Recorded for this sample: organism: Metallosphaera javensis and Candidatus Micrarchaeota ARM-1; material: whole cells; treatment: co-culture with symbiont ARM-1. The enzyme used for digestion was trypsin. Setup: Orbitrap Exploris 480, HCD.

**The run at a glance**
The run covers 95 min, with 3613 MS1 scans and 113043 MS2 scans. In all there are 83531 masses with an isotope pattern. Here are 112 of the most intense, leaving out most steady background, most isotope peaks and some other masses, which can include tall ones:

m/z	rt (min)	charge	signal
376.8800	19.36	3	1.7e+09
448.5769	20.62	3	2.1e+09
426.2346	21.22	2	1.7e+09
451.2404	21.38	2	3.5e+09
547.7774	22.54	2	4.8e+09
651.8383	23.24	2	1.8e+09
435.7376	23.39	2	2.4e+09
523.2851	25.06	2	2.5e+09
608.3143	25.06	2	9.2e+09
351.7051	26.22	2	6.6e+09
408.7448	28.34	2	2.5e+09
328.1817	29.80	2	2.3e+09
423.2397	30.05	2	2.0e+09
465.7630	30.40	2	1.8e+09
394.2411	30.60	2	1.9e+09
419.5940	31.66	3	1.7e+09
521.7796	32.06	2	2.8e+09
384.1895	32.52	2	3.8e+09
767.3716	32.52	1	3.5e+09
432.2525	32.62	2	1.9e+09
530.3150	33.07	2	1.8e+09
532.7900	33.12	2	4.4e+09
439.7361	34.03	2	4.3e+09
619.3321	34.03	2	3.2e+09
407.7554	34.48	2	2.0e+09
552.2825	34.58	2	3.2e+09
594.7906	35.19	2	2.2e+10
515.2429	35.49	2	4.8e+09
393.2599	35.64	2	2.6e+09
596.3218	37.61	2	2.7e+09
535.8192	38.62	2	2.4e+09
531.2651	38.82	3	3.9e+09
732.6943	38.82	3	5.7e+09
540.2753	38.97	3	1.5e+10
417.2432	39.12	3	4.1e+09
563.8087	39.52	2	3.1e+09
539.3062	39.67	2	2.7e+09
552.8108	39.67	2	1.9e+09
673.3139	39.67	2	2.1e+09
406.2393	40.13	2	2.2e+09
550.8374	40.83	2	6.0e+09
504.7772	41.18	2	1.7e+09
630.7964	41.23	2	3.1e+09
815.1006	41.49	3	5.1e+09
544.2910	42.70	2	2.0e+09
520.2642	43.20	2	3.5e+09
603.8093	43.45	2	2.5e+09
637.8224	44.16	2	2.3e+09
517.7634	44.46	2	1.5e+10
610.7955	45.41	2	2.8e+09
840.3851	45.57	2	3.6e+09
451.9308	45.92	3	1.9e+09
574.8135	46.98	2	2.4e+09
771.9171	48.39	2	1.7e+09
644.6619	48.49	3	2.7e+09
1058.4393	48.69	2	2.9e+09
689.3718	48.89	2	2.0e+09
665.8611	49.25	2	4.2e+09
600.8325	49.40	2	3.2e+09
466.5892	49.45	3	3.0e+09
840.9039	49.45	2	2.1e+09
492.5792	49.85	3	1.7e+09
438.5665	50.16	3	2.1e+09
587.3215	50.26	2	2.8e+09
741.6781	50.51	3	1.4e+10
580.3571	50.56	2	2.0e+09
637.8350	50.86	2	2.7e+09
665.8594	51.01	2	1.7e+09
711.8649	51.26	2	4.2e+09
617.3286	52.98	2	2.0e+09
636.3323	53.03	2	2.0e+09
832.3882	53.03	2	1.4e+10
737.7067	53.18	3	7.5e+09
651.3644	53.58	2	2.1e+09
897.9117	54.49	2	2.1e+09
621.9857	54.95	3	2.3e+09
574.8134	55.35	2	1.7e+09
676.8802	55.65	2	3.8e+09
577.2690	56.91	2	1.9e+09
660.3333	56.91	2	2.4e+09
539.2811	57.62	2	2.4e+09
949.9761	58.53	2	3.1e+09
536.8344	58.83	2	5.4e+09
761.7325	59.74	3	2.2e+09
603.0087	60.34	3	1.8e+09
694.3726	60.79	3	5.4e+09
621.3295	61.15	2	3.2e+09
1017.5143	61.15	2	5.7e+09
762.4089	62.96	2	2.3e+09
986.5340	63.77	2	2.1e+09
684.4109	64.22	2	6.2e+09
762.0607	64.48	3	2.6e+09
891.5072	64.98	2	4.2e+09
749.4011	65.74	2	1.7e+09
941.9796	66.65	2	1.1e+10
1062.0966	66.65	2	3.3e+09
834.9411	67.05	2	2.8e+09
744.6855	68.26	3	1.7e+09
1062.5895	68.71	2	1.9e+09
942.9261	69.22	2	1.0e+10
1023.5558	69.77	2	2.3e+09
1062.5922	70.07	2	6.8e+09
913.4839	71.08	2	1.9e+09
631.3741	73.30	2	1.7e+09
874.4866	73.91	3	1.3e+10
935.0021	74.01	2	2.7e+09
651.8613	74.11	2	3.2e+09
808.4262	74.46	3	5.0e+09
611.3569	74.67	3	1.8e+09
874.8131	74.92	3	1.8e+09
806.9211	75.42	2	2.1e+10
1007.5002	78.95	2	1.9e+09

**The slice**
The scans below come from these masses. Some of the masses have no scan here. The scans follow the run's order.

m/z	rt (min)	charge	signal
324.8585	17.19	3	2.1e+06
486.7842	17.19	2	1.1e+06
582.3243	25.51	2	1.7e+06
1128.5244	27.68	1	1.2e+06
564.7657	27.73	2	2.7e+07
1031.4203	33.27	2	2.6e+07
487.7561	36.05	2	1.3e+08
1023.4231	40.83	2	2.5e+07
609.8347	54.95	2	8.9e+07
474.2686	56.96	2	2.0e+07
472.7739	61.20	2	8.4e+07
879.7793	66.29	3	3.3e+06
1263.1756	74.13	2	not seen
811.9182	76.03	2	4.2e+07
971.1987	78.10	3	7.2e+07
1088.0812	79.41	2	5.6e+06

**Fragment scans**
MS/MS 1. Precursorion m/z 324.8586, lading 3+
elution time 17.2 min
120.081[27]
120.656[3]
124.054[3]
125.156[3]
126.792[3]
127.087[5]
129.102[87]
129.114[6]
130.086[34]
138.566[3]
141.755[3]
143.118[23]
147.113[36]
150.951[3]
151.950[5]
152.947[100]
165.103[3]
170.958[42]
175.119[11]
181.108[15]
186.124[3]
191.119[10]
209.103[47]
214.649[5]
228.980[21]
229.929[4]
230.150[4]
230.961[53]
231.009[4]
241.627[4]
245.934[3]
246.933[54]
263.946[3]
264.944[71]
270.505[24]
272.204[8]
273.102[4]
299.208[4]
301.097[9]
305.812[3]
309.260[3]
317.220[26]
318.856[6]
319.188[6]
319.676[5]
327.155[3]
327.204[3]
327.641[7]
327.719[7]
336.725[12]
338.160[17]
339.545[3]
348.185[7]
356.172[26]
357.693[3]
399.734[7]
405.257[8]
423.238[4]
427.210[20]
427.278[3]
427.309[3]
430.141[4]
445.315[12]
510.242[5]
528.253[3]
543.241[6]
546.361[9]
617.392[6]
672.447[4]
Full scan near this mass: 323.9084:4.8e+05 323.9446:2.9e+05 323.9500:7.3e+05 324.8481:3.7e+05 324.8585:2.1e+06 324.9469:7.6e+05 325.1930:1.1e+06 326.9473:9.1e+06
Rank 1: HAFATKGIK, 99%
Fragment annotation:
120.081 F immonium
129.102 y1-18
130.086 y1-17
147.113 y1
181.108 a2
209.103 b2
214.649 y4-17^2+
299.208 y3-18
317.220 y3
318.856 precursor-18^3+
319.188 precursor-17^3+
319.676 b6-18^2+
338.160 b3-18
348.185 b7-18^2+
356.172 b3
427.210 b4
445.315 y4
510.242 b5-18
528.253 b5
546.361 y5
617.392 y6

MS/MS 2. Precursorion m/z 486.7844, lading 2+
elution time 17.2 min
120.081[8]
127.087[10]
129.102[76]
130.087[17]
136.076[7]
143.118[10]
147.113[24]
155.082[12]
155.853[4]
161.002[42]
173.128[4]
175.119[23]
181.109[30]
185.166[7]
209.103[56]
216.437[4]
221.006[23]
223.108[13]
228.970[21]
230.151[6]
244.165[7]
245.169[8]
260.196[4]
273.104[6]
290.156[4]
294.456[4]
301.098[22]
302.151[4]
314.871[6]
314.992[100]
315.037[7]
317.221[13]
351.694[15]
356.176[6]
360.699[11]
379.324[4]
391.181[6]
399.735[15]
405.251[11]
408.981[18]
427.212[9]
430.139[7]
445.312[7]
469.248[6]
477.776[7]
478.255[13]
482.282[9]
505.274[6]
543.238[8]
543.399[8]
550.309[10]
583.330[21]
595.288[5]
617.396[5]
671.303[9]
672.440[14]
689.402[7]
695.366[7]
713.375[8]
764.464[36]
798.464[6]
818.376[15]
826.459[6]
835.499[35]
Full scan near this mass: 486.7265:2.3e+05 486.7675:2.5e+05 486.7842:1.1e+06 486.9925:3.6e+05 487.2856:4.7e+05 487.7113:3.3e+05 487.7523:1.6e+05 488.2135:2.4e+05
The same neutral mass as scan 1, in a different charge state and at about the same time. Recurring here: scan 1's b2, b3, b4, y1, y3, y4 and y6.
Rank 1: HAFATKGIK, 99%
Fragment annotation:
120.081 F immonium
129.102 y1-18
130.087 y1-17
147.113 y1
181.109 a2
209.103 b2
260.196 y2
317.221 y3
356.176 b3
427.212 b4
445.312 y4
477.776 precursor-18^2+
617.396 y6
695.366 b7-18
713.375 b7
764.464 y7
798.464 a8
826.459 b8
835.499 y8

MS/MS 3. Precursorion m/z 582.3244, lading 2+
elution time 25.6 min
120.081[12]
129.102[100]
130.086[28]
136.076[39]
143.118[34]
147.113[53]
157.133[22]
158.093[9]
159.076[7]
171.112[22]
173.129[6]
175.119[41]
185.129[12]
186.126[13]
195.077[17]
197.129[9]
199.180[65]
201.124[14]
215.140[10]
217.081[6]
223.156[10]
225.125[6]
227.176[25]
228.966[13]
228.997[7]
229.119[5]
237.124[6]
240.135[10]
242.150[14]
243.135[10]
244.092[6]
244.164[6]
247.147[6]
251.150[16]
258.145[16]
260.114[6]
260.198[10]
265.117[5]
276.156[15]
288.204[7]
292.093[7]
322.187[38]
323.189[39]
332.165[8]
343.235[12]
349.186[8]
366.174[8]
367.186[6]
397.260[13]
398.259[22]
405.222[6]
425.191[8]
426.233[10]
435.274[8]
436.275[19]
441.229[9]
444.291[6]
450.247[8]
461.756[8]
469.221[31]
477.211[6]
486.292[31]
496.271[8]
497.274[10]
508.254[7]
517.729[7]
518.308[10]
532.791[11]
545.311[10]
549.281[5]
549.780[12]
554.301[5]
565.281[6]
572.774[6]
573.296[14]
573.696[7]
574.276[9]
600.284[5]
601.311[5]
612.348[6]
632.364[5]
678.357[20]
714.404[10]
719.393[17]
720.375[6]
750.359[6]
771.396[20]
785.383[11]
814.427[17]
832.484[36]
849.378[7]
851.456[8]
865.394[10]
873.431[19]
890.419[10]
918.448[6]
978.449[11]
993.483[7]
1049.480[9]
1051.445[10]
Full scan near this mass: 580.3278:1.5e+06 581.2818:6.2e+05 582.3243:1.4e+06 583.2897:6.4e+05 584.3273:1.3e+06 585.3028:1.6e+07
Rank 1: VAAAHIDPIEK, 99%
Fragment annotation:
129.102 y1-18
130.086 y1-17
143.118 a2
147.113 y1
171.112 b2
242.150 b3
258.145 y2-18
276.156 y2
322.187 int. AHI
366.174 int. HID
426.233 y7^2+
450.247 b5
461.756 y8^2+
486.292 y4
497.274 y9^2+
532.791 y10^2+
678.357 b7
714.404 y6
851.456 y7

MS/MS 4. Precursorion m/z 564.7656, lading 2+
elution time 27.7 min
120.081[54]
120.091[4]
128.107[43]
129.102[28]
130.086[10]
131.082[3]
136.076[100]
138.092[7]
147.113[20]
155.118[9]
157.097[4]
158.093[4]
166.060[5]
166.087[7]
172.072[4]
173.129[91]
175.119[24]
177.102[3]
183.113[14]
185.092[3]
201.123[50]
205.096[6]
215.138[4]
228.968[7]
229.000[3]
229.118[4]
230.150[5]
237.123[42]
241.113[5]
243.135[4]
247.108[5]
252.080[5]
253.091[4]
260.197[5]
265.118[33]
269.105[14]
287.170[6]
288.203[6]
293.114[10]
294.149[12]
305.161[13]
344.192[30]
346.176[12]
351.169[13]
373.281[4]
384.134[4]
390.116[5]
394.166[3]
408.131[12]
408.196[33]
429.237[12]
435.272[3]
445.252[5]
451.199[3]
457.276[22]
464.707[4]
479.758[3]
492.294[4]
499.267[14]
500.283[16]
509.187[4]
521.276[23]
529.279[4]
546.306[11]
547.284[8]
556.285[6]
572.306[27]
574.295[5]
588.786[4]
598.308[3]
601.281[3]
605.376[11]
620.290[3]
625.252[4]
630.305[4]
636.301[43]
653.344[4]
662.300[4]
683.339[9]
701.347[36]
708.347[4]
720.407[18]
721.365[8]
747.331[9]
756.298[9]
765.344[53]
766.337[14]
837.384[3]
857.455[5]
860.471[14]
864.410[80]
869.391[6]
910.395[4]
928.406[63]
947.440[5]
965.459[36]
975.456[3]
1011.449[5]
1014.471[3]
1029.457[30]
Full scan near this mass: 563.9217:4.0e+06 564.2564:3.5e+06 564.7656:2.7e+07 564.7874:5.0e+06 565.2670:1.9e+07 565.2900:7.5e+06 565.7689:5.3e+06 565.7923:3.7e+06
Rank 1: VTYEDIGGM(+15.99)K, 99%
Fragment annotation:
129.102 y1-18
130.086 y1-17
136.076 Y immonium
147.113 y1
173.129 a2
183.113 b2-18
201.123 b2
229.118 int. DI
230.150 y2-64
237.123 int. TY-28
247.108 int. TY-18
265.118 int. TY
287.170 y3-64
293.114 int. YE
294.149 y2
344.192 y4-64
346.176 b3-18
351.169 y3
408.196 y4
457.276 y5-64
464.707 y8^2+
509.187 int. TYED
521.276 y5
572.306 y6-64
636.301 y6
701.347 y7-64
747.331 y7-18
765.344 y7
864.410 y8-64
910.395 y8-18
928.406 y8
965.459 y9-64
1011.449 y9-18
1029.457 y9

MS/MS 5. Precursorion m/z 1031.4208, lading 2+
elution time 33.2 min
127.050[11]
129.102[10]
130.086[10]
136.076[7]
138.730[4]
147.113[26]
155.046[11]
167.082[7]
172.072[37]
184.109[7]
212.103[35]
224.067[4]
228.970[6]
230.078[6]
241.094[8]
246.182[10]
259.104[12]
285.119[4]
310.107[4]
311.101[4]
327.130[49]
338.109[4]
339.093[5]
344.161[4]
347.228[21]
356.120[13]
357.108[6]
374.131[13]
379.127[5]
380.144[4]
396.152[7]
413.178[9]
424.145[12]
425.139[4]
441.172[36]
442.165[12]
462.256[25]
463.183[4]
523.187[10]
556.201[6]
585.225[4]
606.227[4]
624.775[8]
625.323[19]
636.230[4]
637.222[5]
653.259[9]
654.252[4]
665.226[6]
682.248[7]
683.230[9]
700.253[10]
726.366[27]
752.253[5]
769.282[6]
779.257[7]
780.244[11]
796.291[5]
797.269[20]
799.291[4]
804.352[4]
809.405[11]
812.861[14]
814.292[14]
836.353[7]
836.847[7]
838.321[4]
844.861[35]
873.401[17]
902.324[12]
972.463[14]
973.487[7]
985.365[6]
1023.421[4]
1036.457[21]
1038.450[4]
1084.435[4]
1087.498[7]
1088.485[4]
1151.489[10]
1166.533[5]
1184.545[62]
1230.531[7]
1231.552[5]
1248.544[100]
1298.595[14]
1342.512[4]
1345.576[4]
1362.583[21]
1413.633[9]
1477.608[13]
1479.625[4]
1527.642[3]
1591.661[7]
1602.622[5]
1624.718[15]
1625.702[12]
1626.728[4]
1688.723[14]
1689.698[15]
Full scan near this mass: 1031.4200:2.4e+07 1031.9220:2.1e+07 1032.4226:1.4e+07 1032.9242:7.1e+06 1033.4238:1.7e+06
Rank 1: GNSDPNDNPDYM(+15.99)TYDTVK, 99%
Fragment annotation:
129.102 y1-18
130.086 y1-17
136.076 Y immonium
147.113 y1
155.046 b2-17
172.072 b2
184.109 int. PN-28
212.103 int. PN
230.078 int. ND
241.094 b3-18
246.182 y2
259.104 b3
327.130 int. DPN
347.228 y3
356.120 b4-18
357.108 b4-17
374.131 b4
380.144 int. TYD
441.172 int. PNDN
462.256 y4
523.187 int. PDYM(+15.99)
585.225 b6
624.775 y10^2+
625.323 y5
682.248 b7-18
683.230 b7-17
700.253 b7
726.366 y6
796.291 b8-18
797.269 b8-17
809.405 y7-64
812.861 y14-64^2+
814.292 b8
836.353 y14-17^2+
836.847 y14-17^2+ isotope
844.861 y14^2+
873.401 y7
972.463 y8-64
1036.457 y8
1087.498 y9-64
1151.489 y9
1184.545 y10-64
1230.531 y10-18
1248.544 y10
1298.595 y11-64
1345.576 y11-17
1362.583 y11
1477.608 y12
1591.661 y13
1624.718 y14-64
1688.723 y14

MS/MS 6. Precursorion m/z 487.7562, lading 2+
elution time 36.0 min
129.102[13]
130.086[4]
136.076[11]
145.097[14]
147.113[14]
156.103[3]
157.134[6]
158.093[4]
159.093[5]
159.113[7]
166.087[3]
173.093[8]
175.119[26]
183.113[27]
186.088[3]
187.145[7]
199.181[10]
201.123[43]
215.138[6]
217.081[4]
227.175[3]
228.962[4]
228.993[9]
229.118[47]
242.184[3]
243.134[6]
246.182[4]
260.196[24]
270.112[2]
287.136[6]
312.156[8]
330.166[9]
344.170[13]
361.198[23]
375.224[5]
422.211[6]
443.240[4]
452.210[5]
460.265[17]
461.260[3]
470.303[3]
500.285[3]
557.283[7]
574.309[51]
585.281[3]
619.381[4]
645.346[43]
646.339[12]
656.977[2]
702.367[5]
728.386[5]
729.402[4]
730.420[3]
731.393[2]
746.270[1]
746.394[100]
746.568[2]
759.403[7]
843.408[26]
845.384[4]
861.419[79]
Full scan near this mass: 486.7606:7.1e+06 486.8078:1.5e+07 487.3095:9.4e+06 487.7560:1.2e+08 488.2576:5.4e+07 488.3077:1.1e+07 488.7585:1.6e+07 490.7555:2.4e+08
Rank 1: LDTANVWR, 99%
Fragment annotation:
145.097 int. TA-28
158.093 y1-17
159.093 W immonium
173.093 int. TA
175.119 y1
186.088 int. AN
201.123 a2
217.081 int. DT
229.118 b2
287.136 int. TAN
312.156 b3-18
330.166 b3
344.170 y2-17
361.198 y2
422.211 y7-18^2+
443.240 y3-17
460.265 y3
557.283 y4-17
574.309 y4
645.346 y5
728.386 y6-18
746.394 y6
843.408 y7-18
861.419 y7

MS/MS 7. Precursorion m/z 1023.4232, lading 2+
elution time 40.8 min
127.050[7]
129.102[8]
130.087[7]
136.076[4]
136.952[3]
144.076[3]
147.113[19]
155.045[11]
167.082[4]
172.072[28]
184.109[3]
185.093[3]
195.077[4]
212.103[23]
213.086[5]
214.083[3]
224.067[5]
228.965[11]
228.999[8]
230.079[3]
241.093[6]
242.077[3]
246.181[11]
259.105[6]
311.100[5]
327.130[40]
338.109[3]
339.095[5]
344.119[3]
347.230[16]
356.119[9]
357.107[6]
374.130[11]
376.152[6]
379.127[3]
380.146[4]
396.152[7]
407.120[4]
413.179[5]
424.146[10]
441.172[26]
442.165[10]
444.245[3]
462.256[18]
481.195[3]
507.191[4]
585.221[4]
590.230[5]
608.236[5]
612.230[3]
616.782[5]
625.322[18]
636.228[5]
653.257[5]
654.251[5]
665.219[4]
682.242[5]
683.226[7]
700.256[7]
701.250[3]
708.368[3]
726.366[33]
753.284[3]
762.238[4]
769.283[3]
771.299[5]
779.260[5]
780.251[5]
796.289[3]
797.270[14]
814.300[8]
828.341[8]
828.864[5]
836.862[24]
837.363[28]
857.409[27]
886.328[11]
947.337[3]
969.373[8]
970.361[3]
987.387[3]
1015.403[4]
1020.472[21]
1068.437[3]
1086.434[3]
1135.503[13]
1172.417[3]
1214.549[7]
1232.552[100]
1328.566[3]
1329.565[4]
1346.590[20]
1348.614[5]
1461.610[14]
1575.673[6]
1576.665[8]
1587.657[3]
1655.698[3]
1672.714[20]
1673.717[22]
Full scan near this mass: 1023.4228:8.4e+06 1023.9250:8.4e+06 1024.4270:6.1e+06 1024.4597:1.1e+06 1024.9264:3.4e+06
Against scan 5, the neutral mass is about 16.00 Da lighter. The peaks in common include that scan's b7, b8, y1, y2, y3, y4, y5 and y6. Moved by the same mass, divided by the ion's charge: that scan's y7 to 857.409, y8 to 1020.472, y9 to 1135.503, y10 to 1232.552, y10^2+ to 616.782.
Rank 1: GNSDPNDNPDYMTYDTVK, 99%
Fragment annotation:
129.102 y1-18
130.087 y1-17
136.076 Y immonium
144.076 a2
147.113 y1
155.045 b2-17
172.072 b2
184.109 int. PN-28
185.093 int. DP-28
212.103 int. PN
213.086 int. DP
230.079 int. ND
241.093 b3-18
242.077 b3-17
246.181 y2
259.105 b3
327.130 int. DPN
344.119 int. NDN
347.230 y3
356.119 b4-18
357.107 b4-17
374.130 b4
376.152 int. PDY
380.146 int. TYD
441.172 int. PNDN
444.245 y4-18
462.256 y4
481.195 int. TYDT
507.191 int. PDYM
585.221 b6
608.236 int. PDYMT
616.782 y10^2+
625.322 y5
653.257 int. PNDNPD
682.242 b7-18
683.226 b7-17
700.256 b7
708.368 y6-18
726.366 y6
771.299 int. PDYMTY
796.289 b8-18
797.270 b8-17
814.300 b8
828.341 y14-17^2+
836.862 y14^2+
837.363 y14^2+ isotope
857.409 y7
1020.472 y8
1135.503 y9
1172.417 b11-17
1214.549 y10-18
1232.552 y10
1328.566 y11-18
1329.565 y11-17
1346.590 y11
1461.610 y12
1575.673 y13
1576.665 y13 isotope
1655.698 y14-17
1672.714 y14
1673.717 y14 isotope

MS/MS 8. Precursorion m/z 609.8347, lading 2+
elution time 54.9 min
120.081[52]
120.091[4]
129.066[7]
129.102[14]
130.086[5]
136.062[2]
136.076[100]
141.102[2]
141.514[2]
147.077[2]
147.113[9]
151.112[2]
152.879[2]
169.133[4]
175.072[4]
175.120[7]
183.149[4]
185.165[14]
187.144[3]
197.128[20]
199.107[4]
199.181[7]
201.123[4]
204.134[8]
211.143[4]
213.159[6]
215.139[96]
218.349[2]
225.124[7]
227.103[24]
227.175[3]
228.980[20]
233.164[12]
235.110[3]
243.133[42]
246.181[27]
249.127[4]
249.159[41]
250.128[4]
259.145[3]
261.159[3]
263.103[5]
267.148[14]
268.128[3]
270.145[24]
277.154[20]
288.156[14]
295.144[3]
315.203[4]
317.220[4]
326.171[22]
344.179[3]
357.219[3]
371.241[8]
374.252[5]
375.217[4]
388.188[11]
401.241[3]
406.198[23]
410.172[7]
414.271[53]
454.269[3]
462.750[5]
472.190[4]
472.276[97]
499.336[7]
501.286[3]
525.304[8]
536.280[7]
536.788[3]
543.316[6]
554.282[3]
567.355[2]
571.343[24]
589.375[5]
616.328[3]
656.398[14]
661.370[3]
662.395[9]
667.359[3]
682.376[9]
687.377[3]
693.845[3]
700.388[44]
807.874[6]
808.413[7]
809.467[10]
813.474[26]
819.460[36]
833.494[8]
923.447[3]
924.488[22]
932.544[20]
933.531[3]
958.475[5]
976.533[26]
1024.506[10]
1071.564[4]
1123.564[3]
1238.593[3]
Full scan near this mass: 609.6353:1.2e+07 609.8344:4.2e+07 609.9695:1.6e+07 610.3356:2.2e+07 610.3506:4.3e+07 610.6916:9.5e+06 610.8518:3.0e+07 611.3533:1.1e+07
Rank 1: EIYIEVPEVK, 99%
Fragment annotation:
129.102 y1-18
130.086 y1-17
136.076 Y immonium
147.113 y1
169.133 int. VP-28
197.128 int. VP
199.107 int. PE-28
215.139 a2
225.124 b2-18
227.103 int. PE
243.133 b2
246.181 y2
249.159 int. IY-28
277.154 int. IY
326.171 int. EVP
388.188 b3-18
406.198 b3
454.269 y4-18
472.276 y4
571.343 y5
682.376 y6-18
700.388 y6
813.474 y7
976.533 y8

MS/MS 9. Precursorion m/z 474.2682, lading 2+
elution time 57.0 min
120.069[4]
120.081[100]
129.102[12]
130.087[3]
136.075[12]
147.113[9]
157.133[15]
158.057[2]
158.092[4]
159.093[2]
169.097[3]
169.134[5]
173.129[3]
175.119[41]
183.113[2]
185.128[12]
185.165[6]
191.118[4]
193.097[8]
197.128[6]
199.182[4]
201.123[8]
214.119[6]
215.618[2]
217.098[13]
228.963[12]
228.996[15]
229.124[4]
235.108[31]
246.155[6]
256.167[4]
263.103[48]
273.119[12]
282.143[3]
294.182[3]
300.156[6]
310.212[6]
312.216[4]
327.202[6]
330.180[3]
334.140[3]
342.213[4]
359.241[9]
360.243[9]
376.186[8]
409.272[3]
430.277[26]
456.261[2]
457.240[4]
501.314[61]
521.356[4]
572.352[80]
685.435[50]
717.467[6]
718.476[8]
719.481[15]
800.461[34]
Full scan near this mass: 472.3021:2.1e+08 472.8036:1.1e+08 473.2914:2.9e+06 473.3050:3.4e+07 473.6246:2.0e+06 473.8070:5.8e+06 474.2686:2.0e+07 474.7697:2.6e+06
Rank 1: FDLAAALAR, 99%
Fragment annotation:
120.081 F immonium
157.133 int. LA-28
158.092 y1-17
175.119 y1
185.128 int. LA
214.119 int. AAA
235.108 a2
246.155 y2
256.167 int. LAA
263.103 b2
300.156 int. DLA
327.202 int. LAAA
342.213 y3-17
359.241 y3
376.186 b3
430.277 y4
501.314 y5
572.352 y6
685.435 y7
800.461 y8

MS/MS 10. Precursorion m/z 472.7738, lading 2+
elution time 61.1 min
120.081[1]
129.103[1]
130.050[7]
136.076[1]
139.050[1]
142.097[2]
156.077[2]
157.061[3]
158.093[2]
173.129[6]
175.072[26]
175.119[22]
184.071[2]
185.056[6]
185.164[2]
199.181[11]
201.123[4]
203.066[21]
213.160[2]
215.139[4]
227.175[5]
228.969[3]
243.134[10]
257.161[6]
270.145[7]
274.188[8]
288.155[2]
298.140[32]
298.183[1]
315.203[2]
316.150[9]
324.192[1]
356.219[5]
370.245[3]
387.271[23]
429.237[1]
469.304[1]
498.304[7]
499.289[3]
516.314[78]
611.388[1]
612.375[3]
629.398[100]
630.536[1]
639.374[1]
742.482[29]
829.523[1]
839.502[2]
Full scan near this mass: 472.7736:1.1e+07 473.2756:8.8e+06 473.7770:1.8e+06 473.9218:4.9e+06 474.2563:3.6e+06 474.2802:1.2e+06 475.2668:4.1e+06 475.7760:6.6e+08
Rank 1: DSLLELVR, 98%
Fragment annotation:
158.093 y1-17
173.129 int. SL-28
175.072 a2
175.119 y1
185.056 b2-18
185.164 int. LV-28
199.181 int. LL-28
201.123 int. SL
203.066 b2
213.160 int. LV
215.139 int. LE-28
227.175 int. LL
243.134 int. LE
257.161 y2-17
274.188 y2
288.155 a3
298.140 b3-18
315.203 y5^2+
316.150 b3
356.219 int. LLE
370.245 y3-17
387.271 y3
429.237 b4
469.304 int. LLEL
498.304 y4-18
499.289 y4-17
516.314 y4
611.388 y5-18
612.375 y5-17
629.398 y5
742.482 y6

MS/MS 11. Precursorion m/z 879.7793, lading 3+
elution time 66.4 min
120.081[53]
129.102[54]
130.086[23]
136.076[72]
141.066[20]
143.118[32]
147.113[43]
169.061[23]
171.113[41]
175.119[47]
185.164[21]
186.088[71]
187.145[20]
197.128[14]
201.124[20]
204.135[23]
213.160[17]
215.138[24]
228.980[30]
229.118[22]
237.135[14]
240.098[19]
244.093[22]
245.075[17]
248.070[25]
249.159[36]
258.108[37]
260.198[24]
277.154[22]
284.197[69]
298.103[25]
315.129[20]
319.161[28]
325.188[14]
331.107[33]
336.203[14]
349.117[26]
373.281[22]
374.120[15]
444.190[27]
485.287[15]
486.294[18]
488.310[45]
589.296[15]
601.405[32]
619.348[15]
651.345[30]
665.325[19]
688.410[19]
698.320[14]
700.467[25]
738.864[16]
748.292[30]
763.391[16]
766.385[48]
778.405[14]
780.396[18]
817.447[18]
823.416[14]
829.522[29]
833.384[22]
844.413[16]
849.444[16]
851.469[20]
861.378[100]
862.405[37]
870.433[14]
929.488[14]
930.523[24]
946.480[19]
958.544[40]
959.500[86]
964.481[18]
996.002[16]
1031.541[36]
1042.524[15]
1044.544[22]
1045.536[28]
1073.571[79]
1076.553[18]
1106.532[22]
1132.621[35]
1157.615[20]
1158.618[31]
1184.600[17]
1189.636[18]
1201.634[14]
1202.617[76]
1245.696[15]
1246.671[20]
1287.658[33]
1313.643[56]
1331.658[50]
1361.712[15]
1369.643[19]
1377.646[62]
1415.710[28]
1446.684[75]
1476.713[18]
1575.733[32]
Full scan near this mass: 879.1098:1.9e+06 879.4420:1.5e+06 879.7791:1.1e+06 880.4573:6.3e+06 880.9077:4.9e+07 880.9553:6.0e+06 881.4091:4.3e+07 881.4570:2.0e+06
Rank 1: SC(+57.02)TLLAVEAN(+0.98)NSEITTIEGLAKDGK selected as M+2, 45%; or SC(+57.02)TLLAVEANN(+0.98)SEITTIEGLAKDGK selected as M+2, 40%
Fragment annotation for the leading candidate:
129.102 y1-18
130.086 y1-17
147.113 y1
204.135 y2
248.070 b2
319.161 y3
331.107 b3-18
349.117 b3
444.190 b4-18
817.447 y8
930.523 y9
1132.621 y11
1245.696 y12

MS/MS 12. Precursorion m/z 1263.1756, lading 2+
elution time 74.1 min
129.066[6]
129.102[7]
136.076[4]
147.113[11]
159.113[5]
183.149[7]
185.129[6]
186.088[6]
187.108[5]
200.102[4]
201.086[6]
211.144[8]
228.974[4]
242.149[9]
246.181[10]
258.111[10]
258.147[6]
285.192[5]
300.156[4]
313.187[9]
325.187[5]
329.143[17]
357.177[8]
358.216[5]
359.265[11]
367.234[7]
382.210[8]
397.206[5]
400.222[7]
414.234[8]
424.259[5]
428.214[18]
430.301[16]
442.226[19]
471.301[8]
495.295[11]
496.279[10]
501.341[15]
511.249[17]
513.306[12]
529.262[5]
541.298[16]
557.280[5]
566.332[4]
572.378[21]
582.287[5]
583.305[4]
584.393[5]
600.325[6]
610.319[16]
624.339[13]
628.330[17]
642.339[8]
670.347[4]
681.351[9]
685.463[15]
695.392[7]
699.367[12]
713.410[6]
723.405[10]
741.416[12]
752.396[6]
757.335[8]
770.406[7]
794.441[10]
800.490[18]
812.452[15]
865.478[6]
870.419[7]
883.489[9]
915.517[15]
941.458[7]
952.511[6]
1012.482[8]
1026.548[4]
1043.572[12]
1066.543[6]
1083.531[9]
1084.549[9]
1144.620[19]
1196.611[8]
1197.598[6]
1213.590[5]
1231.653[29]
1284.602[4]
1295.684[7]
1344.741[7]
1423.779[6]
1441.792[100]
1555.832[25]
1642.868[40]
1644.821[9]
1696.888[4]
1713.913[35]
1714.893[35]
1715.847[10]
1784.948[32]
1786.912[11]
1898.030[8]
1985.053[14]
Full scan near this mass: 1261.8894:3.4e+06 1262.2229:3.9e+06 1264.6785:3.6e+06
Rank 1: LAGAEVSLAASNPLSTQDDIAAALVK, 99%
Fragment annotation:
129.066 int. AG
129.102 y1-18
147.113 y1
159.113 int. VS-28
183.149 int. PL-28
185.129 b2
187.108 int. VS
200.102 int. AGA
201.086 int. AE
211.144 int. PL
242.149 b3
246.181 y2
258.111 int. GAE
285.192 a4
300.156 int. AEV
313.187 b4
325.187 int. NPL
329.143 int. AGAE
357.177 int. GAEV
359.265 y3
414.234 a5
430.301 y4
442.226 b5
501.341 y5
513.306 a6
541.298 b6
572.378 y6
610.319 b7-18
628.330 b7
685.463 y7
723.405 b8-18
741.416 b8
794.441 b9-18
800.490 y8
812.452 b9
865.478 b10-18
883.489 b10
915.517 y9
952.511 b11-18
1026.548 y10-17
1043.572 y10
1066.543 b12-18
1144.620 y11
1231.653 y12
1344.741 y13
1423.779 y14-18
1441.792 y14
1555.832 y15
1642.868 y16
1696.888 y17-17
1713.913 y17
1784.948 y18
1898.030 y19
1985.053 y20

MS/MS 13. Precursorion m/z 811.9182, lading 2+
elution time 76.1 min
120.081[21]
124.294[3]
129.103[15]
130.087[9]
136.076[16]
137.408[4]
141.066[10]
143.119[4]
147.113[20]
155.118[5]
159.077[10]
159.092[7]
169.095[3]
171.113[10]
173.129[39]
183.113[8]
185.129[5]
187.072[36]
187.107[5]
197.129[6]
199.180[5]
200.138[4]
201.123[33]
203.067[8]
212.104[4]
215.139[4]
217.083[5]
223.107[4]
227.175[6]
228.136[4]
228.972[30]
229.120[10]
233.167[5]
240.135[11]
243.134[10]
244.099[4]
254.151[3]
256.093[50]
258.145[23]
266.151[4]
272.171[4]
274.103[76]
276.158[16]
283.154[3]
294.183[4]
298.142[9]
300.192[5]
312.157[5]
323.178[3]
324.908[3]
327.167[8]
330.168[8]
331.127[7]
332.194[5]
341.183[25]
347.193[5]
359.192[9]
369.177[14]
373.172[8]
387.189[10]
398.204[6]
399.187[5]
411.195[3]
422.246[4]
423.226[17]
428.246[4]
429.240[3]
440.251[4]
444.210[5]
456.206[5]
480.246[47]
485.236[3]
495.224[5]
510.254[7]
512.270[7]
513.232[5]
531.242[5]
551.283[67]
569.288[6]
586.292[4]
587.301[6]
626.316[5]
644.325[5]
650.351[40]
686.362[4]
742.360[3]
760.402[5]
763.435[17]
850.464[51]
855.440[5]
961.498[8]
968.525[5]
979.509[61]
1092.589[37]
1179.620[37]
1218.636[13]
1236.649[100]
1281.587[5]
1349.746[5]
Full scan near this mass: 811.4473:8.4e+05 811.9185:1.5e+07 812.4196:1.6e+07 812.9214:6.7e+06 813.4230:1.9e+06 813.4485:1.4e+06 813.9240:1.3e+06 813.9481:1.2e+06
Rank 1: ADSLGSLESLVAGFEK, 99%
Fragment annotation:
120.081 F immonium
129.103 y1-18
130.087 y1-17
143.119 int. LG-28
147.113 y1
159.077 a2
171.113 int. LG
173.129 int. SL-28
183.113 int. SL-18
187.072 b2
201.123 int. SL
203.067 int. DS
215.139 int. LE-28
217.083 int. ES
228.136 int. VAG
243.134 int. LE
256.093 b3-18
258.145 y2-18
274.103 b3
276.158 y2
300.192 int. SLV
312.157 int. SLE-18
330.168 int. SLE
359.192 a4
369.177 b4-18
373.172 int. DSLG
387.189 b4
423.226 y3
444.210 b5
480.246 y4
513.232 b6-18
531.242 b6
551.283 y5
626.316 b7-18
644.325 b7
650.351 y6
763.435 y7
850.464 y8
961.498 y9-18
979.509 y9
1092.589 y10
1179.620 y11
1218.636 y12-18
1236.649 y12

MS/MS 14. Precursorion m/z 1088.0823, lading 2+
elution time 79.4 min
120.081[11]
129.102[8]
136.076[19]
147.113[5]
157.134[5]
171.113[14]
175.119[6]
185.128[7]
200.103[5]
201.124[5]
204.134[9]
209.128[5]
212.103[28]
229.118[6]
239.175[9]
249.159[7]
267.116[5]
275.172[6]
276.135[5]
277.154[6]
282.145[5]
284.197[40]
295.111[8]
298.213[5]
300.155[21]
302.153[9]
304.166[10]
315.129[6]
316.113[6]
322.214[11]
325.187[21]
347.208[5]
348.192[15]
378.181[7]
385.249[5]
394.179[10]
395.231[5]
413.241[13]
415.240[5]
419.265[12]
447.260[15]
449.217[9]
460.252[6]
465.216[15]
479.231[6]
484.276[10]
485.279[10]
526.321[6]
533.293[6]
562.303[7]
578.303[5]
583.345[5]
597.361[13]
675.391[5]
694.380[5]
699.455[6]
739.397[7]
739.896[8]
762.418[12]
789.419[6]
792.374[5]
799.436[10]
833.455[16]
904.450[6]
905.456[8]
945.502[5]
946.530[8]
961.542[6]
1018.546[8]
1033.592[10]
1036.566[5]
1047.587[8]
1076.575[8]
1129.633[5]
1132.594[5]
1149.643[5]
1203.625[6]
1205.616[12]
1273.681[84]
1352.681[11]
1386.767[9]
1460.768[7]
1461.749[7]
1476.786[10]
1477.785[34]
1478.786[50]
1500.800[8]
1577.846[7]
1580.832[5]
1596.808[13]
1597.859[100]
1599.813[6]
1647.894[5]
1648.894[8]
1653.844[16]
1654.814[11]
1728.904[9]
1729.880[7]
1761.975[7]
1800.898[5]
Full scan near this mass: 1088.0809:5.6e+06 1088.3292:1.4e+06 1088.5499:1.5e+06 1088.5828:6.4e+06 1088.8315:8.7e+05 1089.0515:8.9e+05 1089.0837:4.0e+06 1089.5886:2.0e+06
Rank 1: VAIYMPNLPETIASLLAC(+57.02)AK, 99%
Fragment annotation:
129.102 y1-18
136.076 Y immonium
147.113 y1
171.113 b2
201.124 y2-17
284.197 b3
298.213 int. LLA
325.187 int. PNL
348.192 int. AIY
378.181 y3
419.265 a4
447.260 b4
449.217 y4
479.231 int. AIYM
562.303 y5
578.303 b5
675.391 y6
762.418 y7
799.436 y15^2+
833.455 y8
1047.587 y10
1273.681 y12
1386.767 y13
1580.832 y15-17
1597.859 y15
1728.904 y16

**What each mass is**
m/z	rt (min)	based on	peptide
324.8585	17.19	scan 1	HAFATKGIK
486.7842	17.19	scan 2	HAFATKGIK
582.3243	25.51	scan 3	VAAAHIDPIEK
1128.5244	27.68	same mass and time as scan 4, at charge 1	VTYEDIGGM(+15.99)K
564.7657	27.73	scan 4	VTYEDIGGM(+15.99)K
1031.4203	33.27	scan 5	GNSDPNDNPDYM(+15.99)TYDTVK
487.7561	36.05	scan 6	LDTANVWR
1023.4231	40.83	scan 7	GNSDPNDNPDYMTYDTVK
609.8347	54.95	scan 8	EIYIEVPEVK
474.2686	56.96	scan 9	FDLAAALAR
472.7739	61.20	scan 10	DSLLELVR
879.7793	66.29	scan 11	SC(+57.02)TLLAVEAN(+0.98)NSEITTIEGLAKDGK selected as M+2 (uncertain)
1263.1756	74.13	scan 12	LAGAEVSLAASNPLSTQDDIAAALVK
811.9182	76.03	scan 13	ADSLGSLESLVAGFEK
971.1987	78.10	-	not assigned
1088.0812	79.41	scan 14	VAIYMPNLPETIASLLAC(+57.02)AK